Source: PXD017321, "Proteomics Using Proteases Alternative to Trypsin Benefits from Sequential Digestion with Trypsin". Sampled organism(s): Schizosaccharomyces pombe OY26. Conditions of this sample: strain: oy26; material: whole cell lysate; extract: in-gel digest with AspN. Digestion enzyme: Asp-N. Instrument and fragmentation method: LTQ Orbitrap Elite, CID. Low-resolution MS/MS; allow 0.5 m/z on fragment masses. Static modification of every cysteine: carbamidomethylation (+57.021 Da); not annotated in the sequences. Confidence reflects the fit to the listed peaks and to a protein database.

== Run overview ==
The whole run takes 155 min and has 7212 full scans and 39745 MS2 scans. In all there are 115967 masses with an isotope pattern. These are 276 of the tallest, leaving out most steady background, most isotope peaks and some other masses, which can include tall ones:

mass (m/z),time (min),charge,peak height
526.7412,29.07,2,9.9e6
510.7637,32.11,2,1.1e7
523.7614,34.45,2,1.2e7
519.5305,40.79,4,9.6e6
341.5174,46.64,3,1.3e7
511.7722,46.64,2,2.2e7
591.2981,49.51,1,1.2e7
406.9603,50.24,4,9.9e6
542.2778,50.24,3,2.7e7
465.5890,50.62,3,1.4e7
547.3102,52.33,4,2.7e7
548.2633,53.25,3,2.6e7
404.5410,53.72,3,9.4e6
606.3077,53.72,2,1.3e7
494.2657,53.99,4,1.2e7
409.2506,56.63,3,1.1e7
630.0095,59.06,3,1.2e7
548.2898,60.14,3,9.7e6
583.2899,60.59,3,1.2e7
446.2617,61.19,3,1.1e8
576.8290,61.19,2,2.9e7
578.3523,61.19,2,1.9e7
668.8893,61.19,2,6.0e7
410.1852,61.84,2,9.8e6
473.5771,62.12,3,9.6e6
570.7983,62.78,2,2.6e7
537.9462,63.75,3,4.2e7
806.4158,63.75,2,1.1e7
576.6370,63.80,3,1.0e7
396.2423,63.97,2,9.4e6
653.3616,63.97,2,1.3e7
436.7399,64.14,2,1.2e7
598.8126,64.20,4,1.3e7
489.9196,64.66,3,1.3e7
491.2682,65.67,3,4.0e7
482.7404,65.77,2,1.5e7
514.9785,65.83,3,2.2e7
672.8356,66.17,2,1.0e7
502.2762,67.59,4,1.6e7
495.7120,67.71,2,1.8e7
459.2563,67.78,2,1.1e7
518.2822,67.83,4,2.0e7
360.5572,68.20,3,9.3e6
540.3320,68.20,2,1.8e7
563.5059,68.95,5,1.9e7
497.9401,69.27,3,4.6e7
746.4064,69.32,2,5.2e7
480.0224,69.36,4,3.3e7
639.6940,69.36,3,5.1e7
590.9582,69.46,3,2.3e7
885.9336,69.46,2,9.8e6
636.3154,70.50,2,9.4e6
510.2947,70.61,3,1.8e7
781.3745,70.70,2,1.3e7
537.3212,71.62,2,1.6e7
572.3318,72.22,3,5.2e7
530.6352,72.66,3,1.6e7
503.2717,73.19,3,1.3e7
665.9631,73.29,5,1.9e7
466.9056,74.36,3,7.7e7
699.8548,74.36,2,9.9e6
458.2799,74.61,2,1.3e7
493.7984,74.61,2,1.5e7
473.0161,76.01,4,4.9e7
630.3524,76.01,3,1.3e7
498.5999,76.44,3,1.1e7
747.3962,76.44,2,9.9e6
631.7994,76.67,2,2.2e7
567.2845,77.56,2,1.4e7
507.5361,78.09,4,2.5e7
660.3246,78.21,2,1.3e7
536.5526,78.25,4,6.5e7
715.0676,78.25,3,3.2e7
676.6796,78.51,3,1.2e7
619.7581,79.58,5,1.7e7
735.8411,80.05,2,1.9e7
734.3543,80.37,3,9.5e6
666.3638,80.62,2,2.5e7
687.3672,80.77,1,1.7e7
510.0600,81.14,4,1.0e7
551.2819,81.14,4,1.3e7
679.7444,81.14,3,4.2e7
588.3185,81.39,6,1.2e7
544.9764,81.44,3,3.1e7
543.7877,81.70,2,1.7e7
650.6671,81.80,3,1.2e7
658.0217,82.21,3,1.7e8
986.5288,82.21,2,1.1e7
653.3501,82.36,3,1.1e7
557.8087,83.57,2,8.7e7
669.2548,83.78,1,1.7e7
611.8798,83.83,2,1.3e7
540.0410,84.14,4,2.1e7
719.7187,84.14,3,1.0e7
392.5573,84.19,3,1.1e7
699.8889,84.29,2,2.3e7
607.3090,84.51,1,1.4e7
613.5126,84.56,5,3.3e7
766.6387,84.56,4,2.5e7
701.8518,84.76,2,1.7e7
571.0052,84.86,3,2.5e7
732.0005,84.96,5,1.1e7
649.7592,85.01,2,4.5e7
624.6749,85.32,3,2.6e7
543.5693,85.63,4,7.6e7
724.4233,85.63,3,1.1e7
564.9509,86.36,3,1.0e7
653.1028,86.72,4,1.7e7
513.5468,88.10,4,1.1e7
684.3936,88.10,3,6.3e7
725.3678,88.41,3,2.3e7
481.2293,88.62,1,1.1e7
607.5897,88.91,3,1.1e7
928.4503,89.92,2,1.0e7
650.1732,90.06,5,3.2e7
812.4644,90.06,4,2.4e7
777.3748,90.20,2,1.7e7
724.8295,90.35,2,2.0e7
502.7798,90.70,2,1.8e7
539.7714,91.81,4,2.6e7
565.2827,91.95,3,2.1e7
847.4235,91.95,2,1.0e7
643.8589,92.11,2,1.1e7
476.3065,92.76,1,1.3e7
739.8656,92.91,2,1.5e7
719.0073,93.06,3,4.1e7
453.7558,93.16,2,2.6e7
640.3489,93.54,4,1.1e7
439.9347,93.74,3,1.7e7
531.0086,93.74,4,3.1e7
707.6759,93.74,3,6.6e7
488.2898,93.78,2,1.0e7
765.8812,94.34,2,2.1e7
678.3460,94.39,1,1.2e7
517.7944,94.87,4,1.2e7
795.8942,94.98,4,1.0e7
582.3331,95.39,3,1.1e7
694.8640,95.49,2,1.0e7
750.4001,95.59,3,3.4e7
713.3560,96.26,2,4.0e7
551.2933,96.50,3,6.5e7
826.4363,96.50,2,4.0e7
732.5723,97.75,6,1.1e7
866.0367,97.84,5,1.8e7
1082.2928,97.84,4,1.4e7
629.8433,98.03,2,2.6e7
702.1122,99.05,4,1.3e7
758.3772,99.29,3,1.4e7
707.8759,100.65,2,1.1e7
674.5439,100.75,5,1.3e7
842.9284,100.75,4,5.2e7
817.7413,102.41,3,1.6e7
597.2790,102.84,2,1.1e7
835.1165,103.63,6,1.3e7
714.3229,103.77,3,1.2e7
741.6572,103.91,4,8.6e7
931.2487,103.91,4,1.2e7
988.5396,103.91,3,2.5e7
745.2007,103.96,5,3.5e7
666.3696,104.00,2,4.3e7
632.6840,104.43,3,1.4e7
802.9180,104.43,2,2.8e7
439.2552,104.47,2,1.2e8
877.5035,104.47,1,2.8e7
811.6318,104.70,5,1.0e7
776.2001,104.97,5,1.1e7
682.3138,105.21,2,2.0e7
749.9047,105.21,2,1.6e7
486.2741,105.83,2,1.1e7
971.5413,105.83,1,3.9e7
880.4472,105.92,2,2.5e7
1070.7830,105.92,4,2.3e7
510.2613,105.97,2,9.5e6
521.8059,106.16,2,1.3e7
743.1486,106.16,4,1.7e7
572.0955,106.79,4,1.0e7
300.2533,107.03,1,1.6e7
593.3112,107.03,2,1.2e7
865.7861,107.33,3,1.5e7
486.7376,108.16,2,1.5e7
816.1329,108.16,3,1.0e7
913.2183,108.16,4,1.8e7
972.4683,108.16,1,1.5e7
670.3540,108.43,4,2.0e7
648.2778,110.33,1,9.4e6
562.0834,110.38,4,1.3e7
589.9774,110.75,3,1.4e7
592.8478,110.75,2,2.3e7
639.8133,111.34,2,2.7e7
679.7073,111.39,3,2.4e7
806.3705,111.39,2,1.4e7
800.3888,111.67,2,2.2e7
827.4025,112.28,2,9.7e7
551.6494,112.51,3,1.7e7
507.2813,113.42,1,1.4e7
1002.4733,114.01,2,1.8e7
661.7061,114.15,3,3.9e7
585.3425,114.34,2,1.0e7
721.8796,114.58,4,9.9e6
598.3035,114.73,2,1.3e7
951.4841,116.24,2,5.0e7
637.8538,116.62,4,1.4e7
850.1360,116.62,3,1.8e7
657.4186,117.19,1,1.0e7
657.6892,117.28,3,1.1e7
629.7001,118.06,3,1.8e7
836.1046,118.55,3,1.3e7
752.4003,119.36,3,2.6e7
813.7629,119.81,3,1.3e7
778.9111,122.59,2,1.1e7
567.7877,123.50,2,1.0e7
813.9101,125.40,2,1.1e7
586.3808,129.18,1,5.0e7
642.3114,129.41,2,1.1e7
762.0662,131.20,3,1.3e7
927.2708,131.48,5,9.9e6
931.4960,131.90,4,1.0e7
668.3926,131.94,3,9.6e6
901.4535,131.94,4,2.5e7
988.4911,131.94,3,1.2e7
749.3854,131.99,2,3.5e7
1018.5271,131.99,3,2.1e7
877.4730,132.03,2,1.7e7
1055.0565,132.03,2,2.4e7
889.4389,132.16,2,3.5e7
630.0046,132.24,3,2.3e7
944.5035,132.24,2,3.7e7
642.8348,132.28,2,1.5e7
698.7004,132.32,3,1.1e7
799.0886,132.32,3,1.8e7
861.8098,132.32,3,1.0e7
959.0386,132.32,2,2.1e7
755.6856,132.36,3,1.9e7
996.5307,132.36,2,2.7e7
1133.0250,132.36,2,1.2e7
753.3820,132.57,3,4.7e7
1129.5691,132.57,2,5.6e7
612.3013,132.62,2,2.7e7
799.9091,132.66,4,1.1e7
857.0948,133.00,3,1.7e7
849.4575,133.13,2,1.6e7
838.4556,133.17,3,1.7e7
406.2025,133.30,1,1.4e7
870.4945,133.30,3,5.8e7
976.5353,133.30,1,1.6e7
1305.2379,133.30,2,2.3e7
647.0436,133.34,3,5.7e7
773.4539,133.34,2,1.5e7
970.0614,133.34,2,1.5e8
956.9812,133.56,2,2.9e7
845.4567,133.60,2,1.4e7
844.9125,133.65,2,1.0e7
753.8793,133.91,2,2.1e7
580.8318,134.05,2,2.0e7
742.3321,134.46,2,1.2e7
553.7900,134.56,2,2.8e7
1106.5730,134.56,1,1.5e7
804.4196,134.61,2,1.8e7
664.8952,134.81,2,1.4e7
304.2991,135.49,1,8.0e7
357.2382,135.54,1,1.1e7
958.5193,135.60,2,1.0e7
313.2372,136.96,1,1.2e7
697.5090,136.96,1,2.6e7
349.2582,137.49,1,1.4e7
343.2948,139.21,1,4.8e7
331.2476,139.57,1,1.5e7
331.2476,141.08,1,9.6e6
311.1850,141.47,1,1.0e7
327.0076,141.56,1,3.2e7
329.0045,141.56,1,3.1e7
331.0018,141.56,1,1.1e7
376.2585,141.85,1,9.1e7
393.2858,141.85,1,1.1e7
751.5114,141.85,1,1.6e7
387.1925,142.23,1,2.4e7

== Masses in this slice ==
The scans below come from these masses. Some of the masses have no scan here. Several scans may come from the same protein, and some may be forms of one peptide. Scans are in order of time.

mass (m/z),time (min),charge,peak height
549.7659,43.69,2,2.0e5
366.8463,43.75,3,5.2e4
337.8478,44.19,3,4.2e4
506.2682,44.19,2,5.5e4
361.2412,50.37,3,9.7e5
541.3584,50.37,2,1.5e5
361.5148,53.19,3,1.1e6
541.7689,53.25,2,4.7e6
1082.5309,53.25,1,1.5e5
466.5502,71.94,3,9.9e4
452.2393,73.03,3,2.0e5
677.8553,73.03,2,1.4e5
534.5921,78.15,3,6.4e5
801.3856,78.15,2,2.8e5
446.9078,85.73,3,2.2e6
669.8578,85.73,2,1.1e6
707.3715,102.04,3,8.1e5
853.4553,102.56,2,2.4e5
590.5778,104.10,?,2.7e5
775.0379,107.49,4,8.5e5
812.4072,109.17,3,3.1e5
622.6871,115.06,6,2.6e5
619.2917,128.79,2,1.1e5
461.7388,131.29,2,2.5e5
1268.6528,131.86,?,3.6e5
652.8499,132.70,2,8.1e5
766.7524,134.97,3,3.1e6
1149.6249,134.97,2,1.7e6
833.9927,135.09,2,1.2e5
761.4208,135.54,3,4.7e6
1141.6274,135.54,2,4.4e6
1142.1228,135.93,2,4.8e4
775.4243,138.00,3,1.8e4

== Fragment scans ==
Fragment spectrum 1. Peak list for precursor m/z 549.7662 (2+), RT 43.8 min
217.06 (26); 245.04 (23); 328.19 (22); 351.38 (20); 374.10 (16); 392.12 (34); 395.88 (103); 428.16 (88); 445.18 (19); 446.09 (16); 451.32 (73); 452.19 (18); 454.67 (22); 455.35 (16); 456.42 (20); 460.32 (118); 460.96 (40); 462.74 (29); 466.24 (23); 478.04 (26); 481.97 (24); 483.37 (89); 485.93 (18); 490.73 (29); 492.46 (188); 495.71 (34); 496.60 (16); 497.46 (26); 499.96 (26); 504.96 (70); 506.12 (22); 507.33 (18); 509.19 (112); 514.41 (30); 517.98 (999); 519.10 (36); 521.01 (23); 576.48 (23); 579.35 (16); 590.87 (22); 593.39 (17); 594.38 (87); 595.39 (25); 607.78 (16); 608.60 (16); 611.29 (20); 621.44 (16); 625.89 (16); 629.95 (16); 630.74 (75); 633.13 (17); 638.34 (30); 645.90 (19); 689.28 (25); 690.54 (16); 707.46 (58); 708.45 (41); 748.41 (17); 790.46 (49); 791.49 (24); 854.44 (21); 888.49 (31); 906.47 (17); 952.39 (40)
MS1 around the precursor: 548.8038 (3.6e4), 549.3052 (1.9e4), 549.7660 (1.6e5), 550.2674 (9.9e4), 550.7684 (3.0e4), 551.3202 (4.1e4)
Assignment: DEM(+15.99)LSRGFK
Posterior probability: 0.99
Could also be: nothing close
Assigned peaks:
217.06 a2
245.04 b2
392.12 b3
428.16 y7^2+
483.37 y8-18^2+
492.46 y8^2+
594.38 y5
595.39 y5 isotope
707.46 y6
854.44 y7
952.39 b8

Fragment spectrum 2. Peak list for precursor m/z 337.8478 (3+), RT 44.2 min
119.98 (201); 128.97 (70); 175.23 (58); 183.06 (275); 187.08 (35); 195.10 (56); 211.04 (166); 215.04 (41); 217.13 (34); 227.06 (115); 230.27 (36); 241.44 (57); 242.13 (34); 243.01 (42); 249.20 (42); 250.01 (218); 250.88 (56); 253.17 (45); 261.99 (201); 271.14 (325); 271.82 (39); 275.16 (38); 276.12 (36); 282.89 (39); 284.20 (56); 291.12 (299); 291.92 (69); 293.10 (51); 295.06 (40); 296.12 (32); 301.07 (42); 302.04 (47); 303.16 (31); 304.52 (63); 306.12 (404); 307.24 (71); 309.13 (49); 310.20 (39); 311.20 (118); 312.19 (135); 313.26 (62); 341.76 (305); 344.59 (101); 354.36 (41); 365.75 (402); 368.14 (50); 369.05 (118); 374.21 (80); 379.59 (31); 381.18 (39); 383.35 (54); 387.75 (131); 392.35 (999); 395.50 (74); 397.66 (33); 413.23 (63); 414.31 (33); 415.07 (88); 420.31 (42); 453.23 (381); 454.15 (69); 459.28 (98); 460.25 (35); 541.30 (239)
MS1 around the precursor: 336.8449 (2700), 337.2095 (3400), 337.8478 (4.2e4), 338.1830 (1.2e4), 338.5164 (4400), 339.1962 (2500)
Assignment: EVTTKFMR
Posterior probability: 0.99
Could also be: nothing close
Assigned peaks:
119.98 immonium F
211.04 b2-18
227.06 y3^2+
261.99 y6^3+
271.14 b5-18^2+
291.12 y4^2+
306.12 y2
312.19 b3-18
341.76 y5^2+
392.35 y6^2+
453.23 y3
454.15 y3 isotope
541.30 b5-18

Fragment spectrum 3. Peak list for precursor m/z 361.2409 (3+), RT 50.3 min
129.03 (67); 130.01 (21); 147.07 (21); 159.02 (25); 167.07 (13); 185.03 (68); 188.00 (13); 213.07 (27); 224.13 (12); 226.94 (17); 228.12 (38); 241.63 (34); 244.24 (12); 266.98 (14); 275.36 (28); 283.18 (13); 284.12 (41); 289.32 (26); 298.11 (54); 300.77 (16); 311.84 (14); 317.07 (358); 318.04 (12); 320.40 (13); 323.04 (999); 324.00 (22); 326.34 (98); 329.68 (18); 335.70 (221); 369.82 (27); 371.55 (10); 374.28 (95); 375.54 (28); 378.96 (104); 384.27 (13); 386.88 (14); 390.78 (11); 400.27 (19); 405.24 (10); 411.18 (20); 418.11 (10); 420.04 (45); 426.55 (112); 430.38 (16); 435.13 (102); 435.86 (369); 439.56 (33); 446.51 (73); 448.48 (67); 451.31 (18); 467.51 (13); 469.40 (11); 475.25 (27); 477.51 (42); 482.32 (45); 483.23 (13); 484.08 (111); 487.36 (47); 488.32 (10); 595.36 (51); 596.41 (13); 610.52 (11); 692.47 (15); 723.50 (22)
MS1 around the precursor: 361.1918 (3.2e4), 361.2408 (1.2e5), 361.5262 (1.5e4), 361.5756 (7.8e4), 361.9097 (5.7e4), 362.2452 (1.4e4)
Assignment: DPIRILVKK
Posterior probability: 0.99
Could also be: nothing close
Assigned peaks:
147.07 y1
185.03 a2
213.07 b2
241.63 b4^2+
275.36 y2
323.04 y8^3+
326.34 b3
374.28 y3
378.96 y6^2+
435.13 y7^2+
482.32 b4
483.23 b4 isotope
484.08 y8^2+
487.36 y4
488.32 y4 isotope
595.36 b5
596.41 b5 isotope

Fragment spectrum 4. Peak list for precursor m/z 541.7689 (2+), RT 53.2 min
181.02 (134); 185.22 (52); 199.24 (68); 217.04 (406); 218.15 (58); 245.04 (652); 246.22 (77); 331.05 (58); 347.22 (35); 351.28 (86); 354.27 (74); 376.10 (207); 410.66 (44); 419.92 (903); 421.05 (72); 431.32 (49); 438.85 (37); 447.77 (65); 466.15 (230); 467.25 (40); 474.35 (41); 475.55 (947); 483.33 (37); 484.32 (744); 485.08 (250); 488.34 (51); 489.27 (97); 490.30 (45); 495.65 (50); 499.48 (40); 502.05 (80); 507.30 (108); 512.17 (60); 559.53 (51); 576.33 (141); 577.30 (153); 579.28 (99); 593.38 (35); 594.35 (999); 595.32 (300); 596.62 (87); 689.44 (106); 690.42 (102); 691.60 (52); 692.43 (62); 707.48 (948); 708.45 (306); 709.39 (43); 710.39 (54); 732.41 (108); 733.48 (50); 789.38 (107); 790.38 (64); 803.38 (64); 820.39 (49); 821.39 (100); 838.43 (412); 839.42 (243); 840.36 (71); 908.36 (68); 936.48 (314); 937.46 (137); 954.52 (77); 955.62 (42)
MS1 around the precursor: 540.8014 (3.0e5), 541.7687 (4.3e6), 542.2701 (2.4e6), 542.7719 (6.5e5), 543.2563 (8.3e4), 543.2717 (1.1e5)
Compared with scan 1, this peptide measures about 15.99 Da lighter. Shared peaks include that scan's b2, y5 and y6. Moved by the same mass, divided by the ion's charge: that scan's b3 to 376.10, b8 to 936.48, y7 to 838.43, y7^2+ to 419.92, y8^2+ to 484.32.
Assignment: DEMLSRGFK
Posterior probability: 0.99
Could also be: nothing close
Assigned peaks:
217.04 a2
245.04 b2
351.28 y3
354.27 y6^2+
376.10 b3
419.92 y7^2+
484.32 y8^2+
489.27 b4
507.30 y4
576.33 b5 or y5-18
577.30 y5-17
594.35 y5
595.32 y5 isotope
689.44 y6-18
707.48 y6
708.45 y6 isotope
732.41 b6
733.48 b6 isotope
789.38 b7
790.38 b7 isotope
820.39 y7-18
821.39 y7-17
838.43 y7
839.42 y7 isotope
936.48 b8
937.46 b8 isotope

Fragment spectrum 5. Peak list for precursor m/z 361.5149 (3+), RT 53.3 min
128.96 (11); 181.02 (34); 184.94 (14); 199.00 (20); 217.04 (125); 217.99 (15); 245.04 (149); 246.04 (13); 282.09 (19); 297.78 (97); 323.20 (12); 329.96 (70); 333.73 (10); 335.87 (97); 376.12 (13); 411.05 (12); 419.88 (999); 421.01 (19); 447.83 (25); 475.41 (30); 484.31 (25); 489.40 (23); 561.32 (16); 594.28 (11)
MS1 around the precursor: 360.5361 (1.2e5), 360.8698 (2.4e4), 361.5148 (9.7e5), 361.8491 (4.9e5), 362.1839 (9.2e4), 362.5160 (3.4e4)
Same neutral mass as scan 4, at another charge and at about the same time. Recurring here: that scan's b2, y7^2+ and y8^2+.
Assignment: DEMLSRGFK
Posterior probability: 0.99
Could also be: nothing close
Assigned peaks:
217.04 a2
245.04 b2
297.78 y5^2+
419.88 y7^2+
475.41 y8-18^2+
484.31 y8^2+

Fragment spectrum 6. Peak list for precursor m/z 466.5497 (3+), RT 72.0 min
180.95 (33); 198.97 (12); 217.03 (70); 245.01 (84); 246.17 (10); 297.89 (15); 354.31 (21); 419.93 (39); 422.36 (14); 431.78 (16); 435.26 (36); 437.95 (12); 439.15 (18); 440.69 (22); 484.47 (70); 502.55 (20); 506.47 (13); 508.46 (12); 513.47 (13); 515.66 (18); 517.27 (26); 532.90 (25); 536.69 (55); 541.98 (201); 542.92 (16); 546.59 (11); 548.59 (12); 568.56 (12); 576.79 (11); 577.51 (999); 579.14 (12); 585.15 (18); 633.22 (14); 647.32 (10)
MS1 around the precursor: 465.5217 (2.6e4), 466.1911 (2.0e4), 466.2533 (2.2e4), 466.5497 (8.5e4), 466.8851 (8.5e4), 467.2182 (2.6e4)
Against scan 4, the neutral mass is about 315.10 Da heavier. The peaks in common include scan 4's b2, y6^2+, y7^2+ and y8^2+.
Assignment: DEADEMLSRGFK
Posterior probability: 0.99
Could also be: nothing close
Assigned peaks:
217.03 a2
245.01 b2
354.31 y6^2+
419.93 y7^2+
484.47 y8^2+
532.90 y9-18^2+
541.98 y9^2+
577.51 y10^2+

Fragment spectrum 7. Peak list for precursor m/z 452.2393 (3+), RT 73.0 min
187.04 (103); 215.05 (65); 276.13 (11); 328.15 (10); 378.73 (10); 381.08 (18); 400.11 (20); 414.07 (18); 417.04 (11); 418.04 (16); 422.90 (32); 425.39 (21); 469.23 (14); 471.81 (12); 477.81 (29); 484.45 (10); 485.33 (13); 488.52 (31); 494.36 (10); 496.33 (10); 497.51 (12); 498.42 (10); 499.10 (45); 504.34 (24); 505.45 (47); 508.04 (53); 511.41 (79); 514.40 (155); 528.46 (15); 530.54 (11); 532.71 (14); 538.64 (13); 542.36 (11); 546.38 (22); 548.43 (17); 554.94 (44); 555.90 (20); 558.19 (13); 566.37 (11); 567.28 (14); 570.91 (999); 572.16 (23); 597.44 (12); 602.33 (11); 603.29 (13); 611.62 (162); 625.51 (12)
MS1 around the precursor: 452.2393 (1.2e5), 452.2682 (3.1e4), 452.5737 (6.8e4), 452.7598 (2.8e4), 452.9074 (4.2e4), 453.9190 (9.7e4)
Assignment: DVLEVTTKFM(+15.99)R
Posterior probability: 0.95
Could also be: nothing close
Assigned peaks:
187.04 a2
215.05 b2
514.40 y8^2+
570.91 y9^2+
611.62 y10-18^2+

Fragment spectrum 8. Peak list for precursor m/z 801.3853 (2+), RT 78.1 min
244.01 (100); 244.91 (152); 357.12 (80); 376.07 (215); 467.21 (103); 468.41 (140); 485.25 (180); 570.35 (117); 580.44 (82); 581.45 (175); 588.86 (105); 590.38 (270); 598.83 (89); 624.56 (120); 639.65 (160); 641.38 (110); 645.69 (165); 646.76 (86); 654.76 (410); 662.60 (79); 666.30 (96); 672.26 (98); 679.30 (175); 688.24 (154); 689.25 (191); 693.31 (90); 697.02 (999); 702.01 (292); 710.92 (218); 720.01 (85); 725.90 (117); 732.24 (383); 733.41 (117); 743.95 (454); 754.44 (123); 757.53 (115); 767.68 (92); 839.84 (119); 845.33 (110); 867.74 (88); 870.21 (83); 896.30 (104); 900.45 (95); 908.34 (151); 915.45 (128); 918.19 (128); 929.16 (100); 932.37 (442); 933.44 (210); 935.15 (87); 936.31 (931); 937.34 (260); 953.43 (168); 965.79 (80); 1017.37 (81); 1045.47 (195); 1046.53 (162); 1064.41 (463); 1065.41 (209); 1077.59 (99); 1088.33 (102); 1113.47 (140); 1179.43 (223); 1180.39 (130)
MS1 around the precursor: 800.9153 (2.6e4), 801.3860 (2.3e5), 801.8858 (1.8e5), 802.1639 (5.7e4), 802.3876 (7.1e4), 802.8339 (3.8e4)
Against scan 4, this peptide measures about 519.23 Da heavier. The peaks in common include scan 4's b2, b3, b6 and b8. Shifted by that mass, divided by the ion's charge: that scan's y3 to 870.21 (y7 here), y5 to 1113.47 (y9 here), y7^2+ to 679.30 (y11^2+ here), y8^2+ to 743.95 (y12^2+ here).
Assignment: DEMLSRGFKDQIY
Posterior probability: 0.99
Could also be: nothing close
Assigned peaks:
244.91 b2
376.07 b3
654.76 b11^2+
666.30 y5
679.30 y11^2+
732.24 b6
733.41 b6 isotope
743.95 y12^2+
870.21 y7
908.34 a8
936.31 b8
937.34 b8 isotope
1064.41 b9
1065.41 b9 isotope
1113.47 y9
1179.43 b10
1180.39 b10 isotope

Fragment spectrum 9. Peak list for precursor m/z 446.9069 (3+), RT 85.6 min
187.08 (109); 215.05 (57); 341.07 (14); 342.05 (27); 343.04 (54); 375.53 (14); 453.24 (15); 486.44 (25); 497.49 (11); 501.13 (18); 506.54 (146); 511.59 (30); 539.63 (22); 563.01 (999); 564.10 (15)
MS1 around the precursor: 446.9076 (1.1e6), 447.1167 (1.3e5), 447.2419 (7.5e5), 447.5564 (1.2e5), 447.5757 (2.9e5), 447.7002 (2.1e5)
Compared with scan 7, the neutral mass is about 16.00 Da lighter. Recurring here: scan 7's b2. Shifted by that mass, divided by the ion's charge: scan 7's y8^2+ to 506.54, y9^2+ to 563.01.
Assignment: DVLEVTTKFMR
Posterior probability: 0.90
Could also be: nothing close
Assigned peaks:
187.08 a2
215.05 b2
342.05 y5^2+
506.54 y8^2+
563.01 y9^2+

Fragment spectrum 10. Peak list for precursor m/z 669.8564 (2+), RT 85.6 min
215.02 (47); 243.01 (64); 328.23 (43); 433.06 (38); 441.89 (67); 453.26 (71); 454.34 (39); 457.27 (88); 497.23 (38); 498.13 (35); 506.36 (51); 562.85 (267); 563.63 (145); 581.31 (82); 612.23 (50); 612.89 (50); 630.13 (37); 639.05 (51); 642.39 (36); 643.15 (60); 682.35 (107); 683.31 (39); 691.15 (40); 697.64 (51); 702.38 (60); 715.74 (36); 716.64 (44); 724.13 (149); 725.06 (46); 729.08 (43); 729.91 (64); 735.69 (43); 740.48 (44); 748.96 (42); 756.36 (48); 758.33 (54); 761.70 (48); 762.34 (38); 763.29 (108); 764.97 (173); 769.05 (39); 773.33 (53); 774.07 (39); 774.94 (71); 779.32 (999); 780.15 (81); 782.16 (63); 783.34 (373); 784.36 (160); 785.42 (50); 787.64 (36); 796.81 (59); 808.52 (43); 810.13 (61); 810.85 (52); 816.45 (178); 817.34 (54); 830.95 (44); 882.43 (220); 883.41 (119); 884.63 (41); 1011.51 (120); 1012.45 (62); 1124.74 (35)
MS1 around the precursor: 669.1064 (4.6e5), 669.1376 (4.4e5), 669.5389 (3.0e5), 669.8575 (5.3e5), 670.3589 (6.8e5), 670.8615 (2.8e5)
Assignment: DVLEVTTKFMR
Posterior probability: 0.99
Could also be: nothing close
Assigned peaks:
215.02 b2
328.23 b3
453.26 y3
457.27 b4
562.85 y9^2+
581.31 y4
682.35 y5
683.31 y5 isotope
758.33 b7
783.34 y6
784.36 y6 isotope
882.43 y7
883.41 y7 isotope
1011.51 y8
1012.45 y8 isotope
1124.74 y9

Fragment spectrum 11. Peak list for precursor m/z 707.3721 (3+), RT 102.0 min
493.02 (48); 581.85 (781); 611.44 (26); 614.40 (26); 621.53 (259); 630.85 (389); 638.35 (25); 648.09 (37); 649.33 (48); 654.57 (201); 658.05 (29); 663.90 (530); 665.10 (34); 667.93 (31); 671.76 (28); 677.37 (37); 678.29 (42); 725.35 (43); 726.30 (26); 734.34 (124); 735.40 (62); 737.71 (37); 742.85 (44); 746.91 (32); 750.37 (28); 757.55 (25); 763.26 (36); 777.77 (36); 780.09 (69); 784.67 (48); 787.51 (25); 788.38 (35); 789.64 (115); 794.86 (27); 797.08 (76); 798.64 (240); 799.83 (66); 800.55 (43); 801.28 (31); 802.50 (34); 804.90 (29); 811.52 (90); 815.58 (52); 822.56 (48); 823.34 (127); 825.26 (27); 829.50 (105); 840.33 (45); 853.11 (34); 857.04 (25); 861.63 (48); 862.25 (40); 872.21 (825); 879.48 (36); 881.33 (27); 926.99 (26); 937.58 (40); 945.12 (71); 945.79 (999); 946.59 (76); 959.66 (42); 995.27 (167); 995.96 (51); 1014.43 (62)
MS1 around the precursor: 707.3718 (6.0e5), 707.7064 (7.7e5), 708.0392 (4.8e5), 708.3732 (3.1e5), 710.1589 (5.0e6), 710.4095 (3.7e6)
Assignment: DMIQRRALPTDAVQM(+15.99)FVL
Posterior probability: 0.99
Could also be: nothing close
Assigned peaks:
581.85 b15^3+
630.85 b16^3+
663.90 b17^3+
734.34 b13^2+ or y6-18
789.64 b14-18^2+
798.64 b14^2+
800.55 b6
823.34 y7
872.21 b15^2+
945.79 b16^2+
995.27 b17^2+

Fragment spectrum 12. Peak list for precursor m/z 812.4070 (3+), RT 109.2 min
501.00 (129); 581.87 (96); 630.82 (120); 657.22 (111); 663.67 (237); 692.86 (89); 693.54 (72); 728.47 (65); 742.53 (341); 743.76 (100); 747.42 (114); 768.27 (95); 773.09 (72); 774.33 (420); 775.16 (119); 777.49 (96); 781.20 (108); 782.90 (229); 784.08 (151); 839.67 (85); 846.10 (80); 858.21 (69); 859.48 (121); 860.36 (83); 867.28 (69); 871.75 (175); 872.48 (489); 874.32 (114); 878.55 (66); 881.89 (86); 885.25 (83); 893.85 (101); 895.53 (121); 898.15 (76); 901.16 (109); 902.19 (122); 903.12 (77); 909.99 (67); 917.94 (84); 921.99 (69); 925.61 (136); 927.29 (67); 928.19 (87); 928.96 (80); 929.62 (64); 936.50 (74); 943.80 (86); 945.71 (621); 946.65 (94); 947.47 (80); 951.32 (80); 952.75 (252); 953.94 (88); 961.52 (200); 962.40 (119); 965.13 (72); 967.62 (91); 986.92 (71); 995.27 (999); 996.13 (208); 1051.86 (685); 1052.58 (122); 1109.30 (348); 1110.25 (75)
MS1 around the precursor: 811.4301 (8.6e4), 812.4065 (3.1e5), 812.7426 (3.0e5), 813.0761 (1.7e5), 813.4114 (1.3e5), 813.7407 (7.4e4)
Assignment: DM(+15.99)IQRRALPTDAVQMFVLDEA
Posterior probability: 0.90
Could also be: nothing close
Assigned peaks:
501.00 b8^2+
692.86 b12^2+
742.53 b13^2+
774.33 y20^3+
936.50 b16-18^2+
945.71 b16^2+
995.27 b17^2+
1051.86 b18^2+
1109.30 b19^2+

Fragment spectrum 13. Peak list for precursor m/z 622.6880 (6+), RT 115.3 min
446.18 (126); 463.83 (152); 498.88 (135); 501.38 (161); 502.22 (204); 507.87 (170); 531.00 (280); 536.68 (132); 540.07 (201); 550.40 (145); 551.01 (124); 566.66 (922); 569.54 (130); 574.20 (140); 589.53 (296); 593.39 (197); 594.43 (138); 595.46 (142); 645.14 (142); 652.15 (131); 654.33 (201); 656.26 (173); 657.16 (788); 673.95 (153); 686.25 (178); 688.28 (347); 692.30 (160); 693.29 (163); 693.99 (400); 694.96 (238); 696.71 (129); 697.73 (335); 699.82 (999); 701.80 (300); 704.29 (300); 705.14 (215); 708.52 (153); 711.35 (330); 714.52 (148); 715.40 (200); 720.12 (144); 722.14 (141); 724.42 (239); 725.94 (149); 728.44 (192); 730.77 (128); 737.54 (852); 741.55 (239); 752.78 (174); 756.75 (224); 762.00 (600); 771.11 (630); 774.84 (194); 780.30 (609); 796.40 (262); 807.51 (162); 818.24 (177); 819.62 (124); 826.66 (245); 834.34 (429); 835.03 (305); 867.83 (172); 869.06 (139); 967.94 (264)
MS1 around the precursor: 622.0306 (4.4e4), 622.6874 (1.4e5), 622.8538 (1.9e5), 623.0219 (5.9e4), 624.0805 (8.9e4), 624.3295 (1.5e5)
Assignment: DPIRILVKKDELTLEGIKQFYVAVEKEEWKL via the M+1 peak
Posterior probability: 0.99
Could also be: nothing close
Assigned peaks:
446.18 y3
595.46 b5
688.28 b18^3+
704.29 y5
708.52 b6
771.11 y19^3+ or y12^2+
807.51 b7
818.24 b14^2+
834.34 b21^3+
835.03 y13^2+

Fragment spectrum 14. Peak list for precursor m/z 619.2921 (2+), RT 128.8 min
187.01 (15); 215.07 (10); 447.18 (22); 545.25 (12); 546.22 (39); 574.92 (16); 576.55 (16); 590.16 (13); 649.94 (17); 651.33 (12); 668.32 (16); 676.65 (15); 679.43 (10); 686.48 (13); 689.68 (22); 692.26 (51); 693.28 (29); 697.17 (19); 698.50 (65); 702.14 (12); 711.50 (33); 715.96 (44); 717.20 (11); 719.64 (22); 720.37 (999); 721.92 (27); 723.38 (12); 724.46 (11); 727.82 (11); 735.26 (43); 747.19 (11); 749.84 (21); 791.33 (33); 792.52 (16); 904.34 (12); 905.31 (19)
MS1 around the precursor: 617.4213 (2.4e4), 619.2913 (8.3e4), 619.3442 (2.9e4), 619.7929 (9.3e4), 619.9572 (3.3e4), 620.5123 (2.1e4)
Assignment: DAVQMFVLDEA
Posterior probability: 0.90
Could also be: nothing close
Assigned peaks:
447.18 y4
546.22 y5
692.26 b6
791.33 b7
792.52 b7 isotope

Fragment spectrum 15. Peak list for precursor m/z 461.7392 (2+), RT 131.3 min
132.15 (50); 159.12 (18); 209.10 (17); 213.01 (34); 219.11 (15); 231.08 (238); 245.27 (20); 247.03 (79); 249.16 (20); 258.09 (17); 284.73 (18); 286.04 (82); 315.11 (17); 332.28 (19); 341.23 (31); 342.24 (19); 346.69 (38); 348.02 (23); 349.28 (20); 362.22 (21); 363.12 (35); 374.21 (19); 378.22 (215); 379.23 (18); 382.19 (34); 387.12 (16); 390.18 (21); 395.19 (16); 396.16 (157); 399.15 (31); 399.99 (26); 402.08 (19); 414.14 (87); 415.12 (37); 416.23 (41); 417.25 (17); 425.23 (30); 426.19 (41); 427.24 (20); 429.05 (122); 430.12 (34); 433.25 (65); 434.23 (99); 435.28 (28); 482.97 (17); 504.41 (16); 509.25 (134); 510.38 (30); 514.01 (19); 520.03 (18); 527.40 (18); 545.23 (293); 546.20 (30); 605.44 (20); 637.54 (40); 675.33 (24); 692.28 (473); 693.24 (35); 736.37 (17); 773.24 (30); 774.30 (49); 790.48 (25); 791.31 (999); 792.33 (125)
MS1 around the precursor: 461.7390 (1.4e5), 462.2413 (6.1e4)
Compared with scan 14, the neutral mass is about 315.11 Da lighter. The peaks in common include scan 14's b6 and b7. Moved by the same mass: scan 14's y4 to 132.15 (y1 here), y5 to 231.08 (y2 here).
Assignment: DAVQMFVL
Posterior probability: 0.99
Could also be: nothing close
Assigned peaks:
132.15 y1
231.08 y2
286.04 b3
378.22 y3
379.23 y3 isotope
396.16 b4-18
414.14 b4
509.25 y4
510.38 y4 isotope
545.23 b5
546.20 b5 isotope
675.33 b6-17
692.28 b6
693.24 b6 isotope
773.24 b7-18
774.30 b7-17
790.48 y7-17
791.31 b7
792.33 b7 isotope

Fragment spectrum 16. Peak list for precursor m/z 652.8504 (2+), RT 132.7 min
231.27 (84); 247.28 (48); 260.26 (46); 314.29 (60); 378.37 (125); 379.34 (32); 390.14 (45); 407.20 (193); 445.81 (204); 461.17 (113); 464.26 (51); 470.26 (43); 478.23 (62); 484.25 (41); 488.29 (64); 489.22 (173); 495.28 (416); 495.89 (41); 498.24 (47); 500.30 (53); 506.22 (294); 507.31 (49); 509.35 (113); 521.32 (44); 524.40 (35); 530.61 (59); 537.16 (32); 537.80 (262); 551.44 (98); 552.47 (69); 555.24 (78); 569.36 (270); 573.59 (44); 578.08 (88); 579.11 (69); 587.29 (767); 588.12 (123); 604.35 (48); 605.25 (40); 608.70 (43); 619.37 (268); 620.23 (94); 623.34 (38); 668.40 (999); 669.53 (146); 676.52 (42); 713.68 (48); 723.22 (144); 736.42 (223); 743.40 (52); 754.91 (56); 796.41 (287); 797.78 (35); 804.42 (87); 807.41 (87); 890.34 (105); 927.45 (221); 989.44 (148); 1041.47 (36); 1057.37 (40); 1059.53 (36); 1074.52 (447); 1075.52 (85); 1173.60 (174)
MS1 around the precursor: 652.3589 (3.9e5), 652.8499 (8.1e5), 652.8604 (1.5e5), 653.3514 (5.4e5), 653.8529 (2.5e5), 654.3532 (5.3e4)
Compared with scan 15, the neutral mass is about 382.22 Da heavier. The peaks in common include scan 15's y2, y3 and y4. Moved by the same mass: that scan's b3 to 668.40 (b7 here), b4 to 796.41 (b8 here), b5 to 927.45 (b9 here), b6 to 1074.52 (b10 here), b7 to 1173.60 (b11 here).
Assignment: ALPTDAVQMFVL
Posterior probability: 0.99
Could also be: nothing close
Assigned peaks:
231.27 y2
378.37 y3
379.34 y3 isotope
470.26 a5
498.24 b5
509.35 y4
569.36 b6
619.37 y5-18
620.23 y5-18 isotope
668.40 b7
669.53 b7 isotope
736.42 y6
796.41 b8
807.41 y7
927.45 b9
1074.52 b10
1075.52 b10 isotope
1173.60 b11

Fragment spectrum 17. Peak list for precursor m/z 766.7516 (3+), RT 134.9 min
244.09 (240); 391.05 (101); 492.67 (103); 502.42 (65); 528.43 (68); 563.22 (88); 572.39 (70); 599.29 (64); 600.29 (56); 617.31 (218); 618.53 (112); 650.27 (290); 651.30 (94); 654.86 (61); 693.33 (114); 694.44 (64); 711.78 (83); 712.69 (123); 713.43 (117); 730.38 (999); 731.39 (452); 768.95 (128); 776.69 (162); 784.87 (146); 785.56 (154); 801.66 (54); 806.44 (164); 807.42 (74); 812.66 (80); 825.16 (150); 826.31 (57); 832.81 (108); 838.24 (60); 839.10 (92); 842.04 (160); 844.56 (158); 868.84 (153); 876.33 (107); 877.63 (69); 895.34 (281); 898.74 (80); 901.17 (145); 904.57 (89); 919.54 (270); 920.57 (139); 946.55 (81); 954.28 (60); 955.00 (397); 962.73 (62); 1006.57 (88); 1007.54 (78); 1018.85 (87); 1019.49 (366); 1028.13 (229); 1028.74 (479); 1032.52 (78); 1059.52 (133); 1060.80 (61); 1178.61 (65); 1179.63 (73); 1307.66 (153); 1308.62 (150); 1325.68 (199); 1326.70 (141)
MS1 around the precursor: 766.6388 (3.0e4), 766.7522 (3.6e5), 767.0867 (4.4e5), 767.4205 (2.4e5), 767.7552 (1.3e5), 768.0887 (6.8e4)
Assignment: DIFQLLPPTAQVVLLSATM(+15.99)PQ
Posterior probability: 0.90
Could also be: nothing close
Assigned peaks:
244.09 y2
391.05 y3
563.22 y5
599.29 b5-18
617.31 b5
650.27 y6
651.30 y6 isotope
711.78 b13^2+
713.43 b6-17
730.38 b6
731.39 b6 isotope
825.16 b15^2+
868.84 b16^2+
876.33 y8
955.00 b18^2+
1019.49 b19-18^2+
1028.13 b19^2+

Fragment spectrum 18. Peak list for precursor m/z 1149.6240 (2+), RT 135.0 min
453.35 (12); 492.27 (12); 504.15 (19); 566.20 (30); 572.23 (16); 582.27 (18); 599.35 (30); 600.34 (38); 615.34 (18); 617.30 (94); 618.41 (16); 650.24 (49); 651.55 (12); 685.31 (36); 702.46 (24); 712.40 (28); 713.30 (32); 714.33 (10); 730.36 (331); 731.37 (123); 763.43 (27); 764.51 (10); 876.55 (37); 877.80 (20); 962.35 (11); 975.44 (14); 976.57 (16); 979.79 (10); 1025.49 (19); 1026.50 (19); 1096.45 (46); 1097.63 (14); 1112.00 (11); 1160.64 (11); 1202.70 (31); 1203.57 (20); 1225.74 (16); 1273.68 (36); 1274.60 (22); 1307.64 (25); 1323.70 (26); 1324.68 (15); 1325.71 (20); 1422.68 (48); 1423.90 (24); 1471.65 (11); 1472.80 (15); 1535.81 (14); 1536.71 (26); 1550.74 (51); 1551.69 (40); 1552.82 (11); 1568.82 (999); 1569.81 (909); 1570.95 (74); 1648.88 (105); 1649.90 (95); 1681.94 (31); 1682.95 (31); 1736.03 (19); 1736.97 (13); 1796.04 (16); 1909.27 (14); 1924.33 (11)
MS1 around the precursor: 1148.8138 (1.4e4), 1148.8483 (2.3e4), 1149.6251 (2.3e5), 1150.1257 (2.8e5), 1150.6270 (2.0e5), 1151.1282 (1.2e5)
Same neutral mass as scan 17, in a different charge state and at about the same time. The peaks in common include that scan's b5, b6, y6 and y8.
Assignment: DIFQLLPPTAQVVLLSATM(+15.99)PQ
Posterior probability: 0.99
Could also be: nothing close
Assigned peaks:
599.35 b5-18
600.34 b5-17
617.30 b5
618.41 b5 isotope
650.24 y6
702.46 a6
712.40 b6-18
713.30 b6-17
714.33 b6-17 isotope
730.36 b6
731.37 b6 isotope
763.43 y7
764.51 y7 isotope
876.55 y8
1096.45 b10
1097.63 b10 isotope
1202.70 y11
1203.57 y11 isotope
1273.68 y12
1274.60 y12 isotope
1323.70 b12
1324.68 b12 isotope
1422.68 b13
1550.74 y15-18
1568.82 y15
1569.81 y15 isotope
1648.88 b15
1649.90 b15 isotope
1681.94 y16
1682.95 y16 isotope

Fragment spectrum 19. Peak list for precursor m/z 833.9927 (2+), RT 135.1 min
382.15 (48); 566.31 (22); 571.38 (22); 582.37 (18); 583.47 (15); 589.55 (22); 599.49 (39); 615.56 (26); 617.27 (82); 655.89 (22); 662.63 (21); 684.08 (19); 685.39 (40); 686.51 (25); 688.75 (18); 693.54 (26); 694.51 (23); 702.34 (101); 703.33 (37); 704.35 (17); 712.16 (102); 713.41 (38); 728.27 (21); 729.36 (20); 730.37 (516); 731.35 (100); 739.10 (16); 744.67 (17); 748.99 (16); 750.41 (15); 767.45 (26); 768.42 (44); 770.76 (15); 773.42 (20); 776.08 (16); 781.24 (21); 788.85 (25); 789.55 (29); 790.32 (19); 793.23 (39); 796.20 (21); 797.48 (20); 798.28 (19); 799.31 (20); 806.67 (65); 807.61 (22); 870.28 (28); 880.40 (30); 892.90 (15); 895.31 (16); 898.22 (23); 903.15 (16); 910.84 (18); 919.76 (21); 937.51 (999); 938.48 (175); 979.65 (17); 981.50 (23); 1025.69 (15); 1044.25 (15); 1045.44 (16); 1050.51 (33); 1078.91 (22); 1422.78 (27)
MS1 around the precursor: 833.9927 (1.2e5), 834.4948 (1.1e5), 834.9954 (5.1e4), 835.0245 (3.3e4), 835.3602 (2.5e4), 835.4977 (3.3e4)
Compared with scan 18, the neutral mass is about 631.26 Da lighter. Recurring here: scan 18's b5, b6 and b13. Moved by the same mass: that scan's y11 to 571.38 (y5 here), y15 to 937.51 (y9 here), y16 to 1050.51 (y10 here).
Assignment: DIFQLLPPTAQVVLL
Posterior probability: 0.90
Could also be: nothing close
Assigned peaks:
571.38 y5
617.27 b5
702.34 a6
730.37 b6
731.35 b6 isotope
937.51 y9
938.48 y9 isotope
1050.51 y10
1422.78 b13

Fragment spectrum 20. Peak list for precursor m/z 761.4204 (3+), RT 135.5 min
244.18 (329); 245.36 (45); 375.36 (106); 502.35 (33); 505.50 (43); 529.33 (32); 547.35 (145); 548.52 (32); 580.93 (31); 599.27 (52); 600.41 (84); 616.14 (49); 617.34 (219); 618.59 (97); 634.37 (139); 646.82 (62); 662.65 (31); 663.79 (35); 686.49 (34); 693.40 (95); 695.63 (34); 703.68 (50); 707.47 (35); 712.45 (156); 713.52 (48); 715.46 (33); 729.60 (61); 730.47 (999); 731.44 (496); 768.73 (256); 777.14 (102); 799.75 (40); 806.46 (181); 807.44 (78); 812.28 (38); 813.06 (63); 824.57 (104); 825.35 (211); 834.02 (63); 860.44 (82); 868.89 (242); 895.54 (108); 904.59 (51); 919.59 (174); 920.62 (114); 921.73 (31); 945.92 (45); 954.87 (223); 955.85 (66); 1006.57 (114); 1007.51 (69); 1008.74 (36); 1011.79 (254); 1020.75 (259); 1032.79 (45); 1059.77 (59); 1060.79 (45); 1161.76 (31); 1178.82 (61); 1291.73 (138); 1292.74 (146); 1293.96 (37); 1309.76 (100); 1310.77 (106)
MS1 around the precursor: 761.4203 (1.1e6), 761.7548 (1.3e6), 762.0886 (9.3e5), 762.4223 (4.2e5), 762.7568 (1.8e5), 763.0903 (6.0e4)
Against scan 17, this peptide measures about 15.99 Da lighter. Shared peaks include that scan's b5, b6, b15^2+, b16^2+, b18^2+ and y2. Moved by the same mass: that scan's y3 to 375.36, y5 to 547.35, y6 to 634.37, y8 to 860.44.
Assignment: DIFQLLPPTAQVVLLSATMPQ
Posterior probability: 0.90
Could also be: nothing close
Assigned peaks:
244.18 y2
375.36 y3
529.33 y5-18
547.35 y5
548.52 y5 isotope
600.41 b5-17
617.34 b5
634.37 y6
662.65 b12^2+
730.47 b6
731.44 b6 isotope
768.73 b14^2+
825.35 b15^2+
860.44 y8
868.89 b16^2+
954.87 b18^2+
1059.77 b20-18^2+

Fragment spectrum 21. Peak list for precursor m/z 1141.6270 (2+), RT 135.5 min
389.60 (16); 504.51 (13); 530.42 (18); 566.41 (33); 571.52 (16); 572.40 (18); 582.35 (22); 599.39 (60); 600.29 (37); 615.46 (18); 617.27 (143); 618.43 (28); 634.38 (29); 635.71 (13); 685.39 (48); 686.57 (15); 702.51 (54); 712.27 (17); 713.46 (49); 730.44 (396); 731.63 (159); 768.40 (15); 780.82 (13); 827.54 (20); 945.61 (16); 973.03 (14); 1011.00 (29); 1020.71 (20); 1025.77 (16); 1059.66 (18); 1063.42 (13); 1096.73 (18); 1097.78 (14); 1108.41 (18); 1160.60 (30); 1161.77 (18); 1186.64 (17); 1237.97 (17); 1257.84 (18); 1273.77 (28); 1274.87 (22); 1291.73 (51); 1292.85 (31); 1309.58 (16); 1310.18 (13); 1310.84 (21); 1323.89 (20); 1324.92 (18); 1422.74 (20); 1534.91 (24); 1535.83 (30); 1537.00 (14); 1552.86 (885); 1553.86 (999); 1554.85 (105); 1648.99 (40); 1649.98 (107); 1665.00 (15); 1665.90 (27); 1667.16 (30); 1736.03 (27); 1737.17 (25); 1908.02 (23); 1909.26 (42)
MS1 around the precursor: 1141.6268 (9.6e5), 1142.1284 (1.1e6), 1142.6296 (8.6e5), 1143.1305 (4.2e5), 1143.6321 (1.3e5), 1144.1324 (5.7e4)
Against scan 18, this peptide measures about 15.99 Da lighter. Recurring here: scan 18's b6, b13 and b15. Shifted by that mass: scan 18's y6 to 634.38, y15 to 1552.86, y16 to 1665.90.
Assignment: DIFQLLPPTAQVVLLSATMPQ
Posterior probability: 0.99
Could also be: nothing close
Assigned peaks:
599.39 b5-18
617.27 b5 or y6-17
634.38 y6
702.51 a6
713.46 b6-17
730.44 b6
731.63 b6 isotope
1422.74 b13
1534.91 y15-18
1552.86 y15
1553.86 y15 isotope
1648.99 b15
1665.90 y16
1736.03 b16
1737.17 b16 isotope
1908.02 b18

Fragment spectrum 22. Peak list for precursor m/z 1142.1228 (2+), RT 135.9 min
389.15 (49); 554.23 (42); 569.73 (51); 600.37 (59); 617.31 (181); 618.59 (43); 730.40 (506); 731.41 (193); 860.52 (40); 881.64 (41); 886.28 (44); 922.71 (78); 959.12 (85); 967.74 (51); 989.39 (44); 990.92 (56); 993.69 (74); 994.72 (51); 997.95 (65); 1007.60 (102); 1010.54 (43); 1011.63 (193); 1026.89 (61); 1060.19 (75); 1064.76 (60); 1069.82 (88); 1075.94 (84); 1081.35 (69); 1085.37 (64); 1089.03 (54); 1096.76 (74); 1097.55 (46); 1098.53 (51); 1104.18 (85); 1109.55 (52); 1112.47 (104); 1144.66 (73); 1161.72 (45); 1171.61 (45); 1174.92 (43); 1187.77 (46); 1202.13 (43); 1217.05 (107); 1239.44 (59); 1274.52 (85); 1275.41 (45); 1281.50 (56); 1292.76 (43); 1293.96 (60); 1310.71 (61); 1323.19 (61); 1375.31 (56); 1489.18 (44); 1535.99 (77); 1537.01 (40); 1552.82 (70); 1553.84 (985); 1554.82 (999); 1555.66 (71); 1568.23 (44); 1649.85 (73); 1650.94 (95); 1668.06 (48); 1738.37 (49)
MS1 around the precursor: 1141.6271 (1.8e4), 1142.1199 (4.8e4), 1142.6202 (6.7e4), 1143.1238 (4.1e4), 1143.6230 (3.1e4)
Assignment: no confident match

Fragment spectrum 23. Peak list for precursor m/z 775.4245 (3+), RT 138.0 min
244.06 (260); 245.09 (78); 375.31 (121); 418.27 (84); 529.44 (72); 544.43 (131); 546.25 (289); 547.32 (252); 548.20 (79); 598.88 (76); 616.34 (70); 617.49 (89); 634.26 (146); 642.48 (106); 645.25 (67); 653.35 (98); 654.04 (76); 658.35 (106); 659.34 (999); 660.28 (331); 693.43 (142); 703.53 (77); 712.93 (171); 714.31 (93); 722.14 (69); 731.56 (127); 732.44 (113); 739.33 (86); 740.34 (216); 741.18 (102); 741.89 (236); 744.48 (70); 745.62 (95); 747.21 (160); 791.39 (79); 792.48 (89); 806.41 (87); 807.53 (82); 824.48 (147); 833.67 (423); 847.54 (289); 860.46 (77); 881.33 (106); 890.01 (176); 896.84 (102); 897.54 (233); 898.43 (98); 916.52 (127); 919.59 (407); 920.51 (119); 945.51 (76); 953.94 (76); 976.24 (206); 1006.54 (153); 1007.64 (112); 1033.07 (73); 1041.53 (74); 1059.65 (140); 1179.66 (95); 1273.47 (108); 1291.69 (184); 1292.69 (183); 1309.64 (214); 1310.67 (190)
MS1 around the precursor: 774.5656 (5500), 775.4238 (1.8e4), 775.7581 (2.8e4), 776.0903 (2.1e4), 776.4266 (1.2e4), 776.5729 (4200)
Assignment: (+42.01)-DIFQLLPPTAQVVLLSATMPQ
Posterior probability: 0.40
Could also be: something else (confidence 0.60)
Assigned peaks:
244.06 y2
418.27 b3
546.25 b4
616.34 y6-18
634.26 y6
659.34 b5
660.28 b5 isotope
744.48 a6
747.21 y7
833.67 y16^2+
860.46 y8

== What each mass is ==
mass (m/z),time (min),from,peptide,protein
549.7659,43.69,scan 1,DEM(+15.99)LSRGFK,tif1
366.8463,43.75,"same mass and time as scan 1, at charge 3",DEM(+15.99)LSRGFK,tif1
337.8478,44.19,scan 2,EVTTKFMR,tif1
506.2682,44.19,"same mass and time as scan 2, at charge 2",EVTTKFMR,tif1
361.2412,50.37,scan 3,DPIRILVKK,tif1
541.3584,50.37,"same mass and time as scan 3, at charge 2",DPIRILVKK,tif1
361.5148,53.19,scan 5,DEMLSRGFK,tif1
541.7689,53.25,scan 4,DEMLSRGFK,tif1
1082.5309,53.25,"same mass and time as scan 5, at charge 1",DEMLSRGFK,tif1
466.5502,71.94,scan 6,DEADEMLSRGFK,tif1
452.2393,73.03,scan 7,DVLEVTTKFM(+15.99)R,tif1
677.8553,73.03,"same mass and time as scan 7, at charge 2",DVLEVTTKFM(+15.99)R,tif1
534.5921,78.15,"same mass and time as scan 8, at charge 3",DEMLSRGFKDQIY,tif1
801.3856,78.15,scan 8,DEMLSRGFKDQIY,tif1
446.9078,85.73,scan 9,DVLEVTTKFMR,tif1
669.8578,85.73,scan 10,DVLEVTTKFMR,tif1
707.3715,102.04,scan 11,DMIQRRALPTDAVQM(+15.99)FVL,tif1
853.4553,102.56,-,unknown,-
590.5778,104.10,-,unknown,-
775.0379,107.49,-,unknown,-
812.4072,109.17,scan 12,DM(+15.99)IQRRALPTDAVQMFVLDEA,tif1
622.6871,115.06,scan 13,DPIRILVKKDELTLEGIKQFYVAVEKEEWKL via the M+1 peak,tif1
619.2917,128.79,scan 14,DAVQMFVLDEA,tif1
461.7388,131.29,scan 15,DAVQMFVL,tif1
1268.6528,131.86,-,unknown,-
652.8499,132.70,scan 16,ALPTDAVQMFVL,tif1
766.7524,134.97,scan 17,DIFQLLPPTAQVVLLSATM(+15.99)PQ,tif1
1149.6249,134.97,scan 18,DIFQLLPPTAQVVLLSATM(+15.99)PQ,tif1
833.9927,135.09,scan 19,DIFQLLPPTAQVVLL,tif1
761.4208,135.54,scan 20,DIFQLLPPTAQVVLLSATMPQ,tif1
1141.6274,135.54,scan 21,DIFQLLPPTAQVVLLSATMPQ,tif1
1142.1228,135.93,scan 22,unknown,-
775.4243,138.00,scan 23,(+42.01)-DIFQLLPPTAQVVLLSATMPQ (only a guess),"tif1, if the peptide is right"

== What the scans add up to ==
- Scans 1, 2, 3, 4, 5, 6, 7, 8, 9, 10, 11, 12, 13, 14, 15, 16, 17, 18, 19, 20 and 21: 14 peptides of ATP-dependent RNA helicase eIF4A (tif1, P47943). These scans cover residues 150-246 of its 392 residues. Scan 23 may belong here too.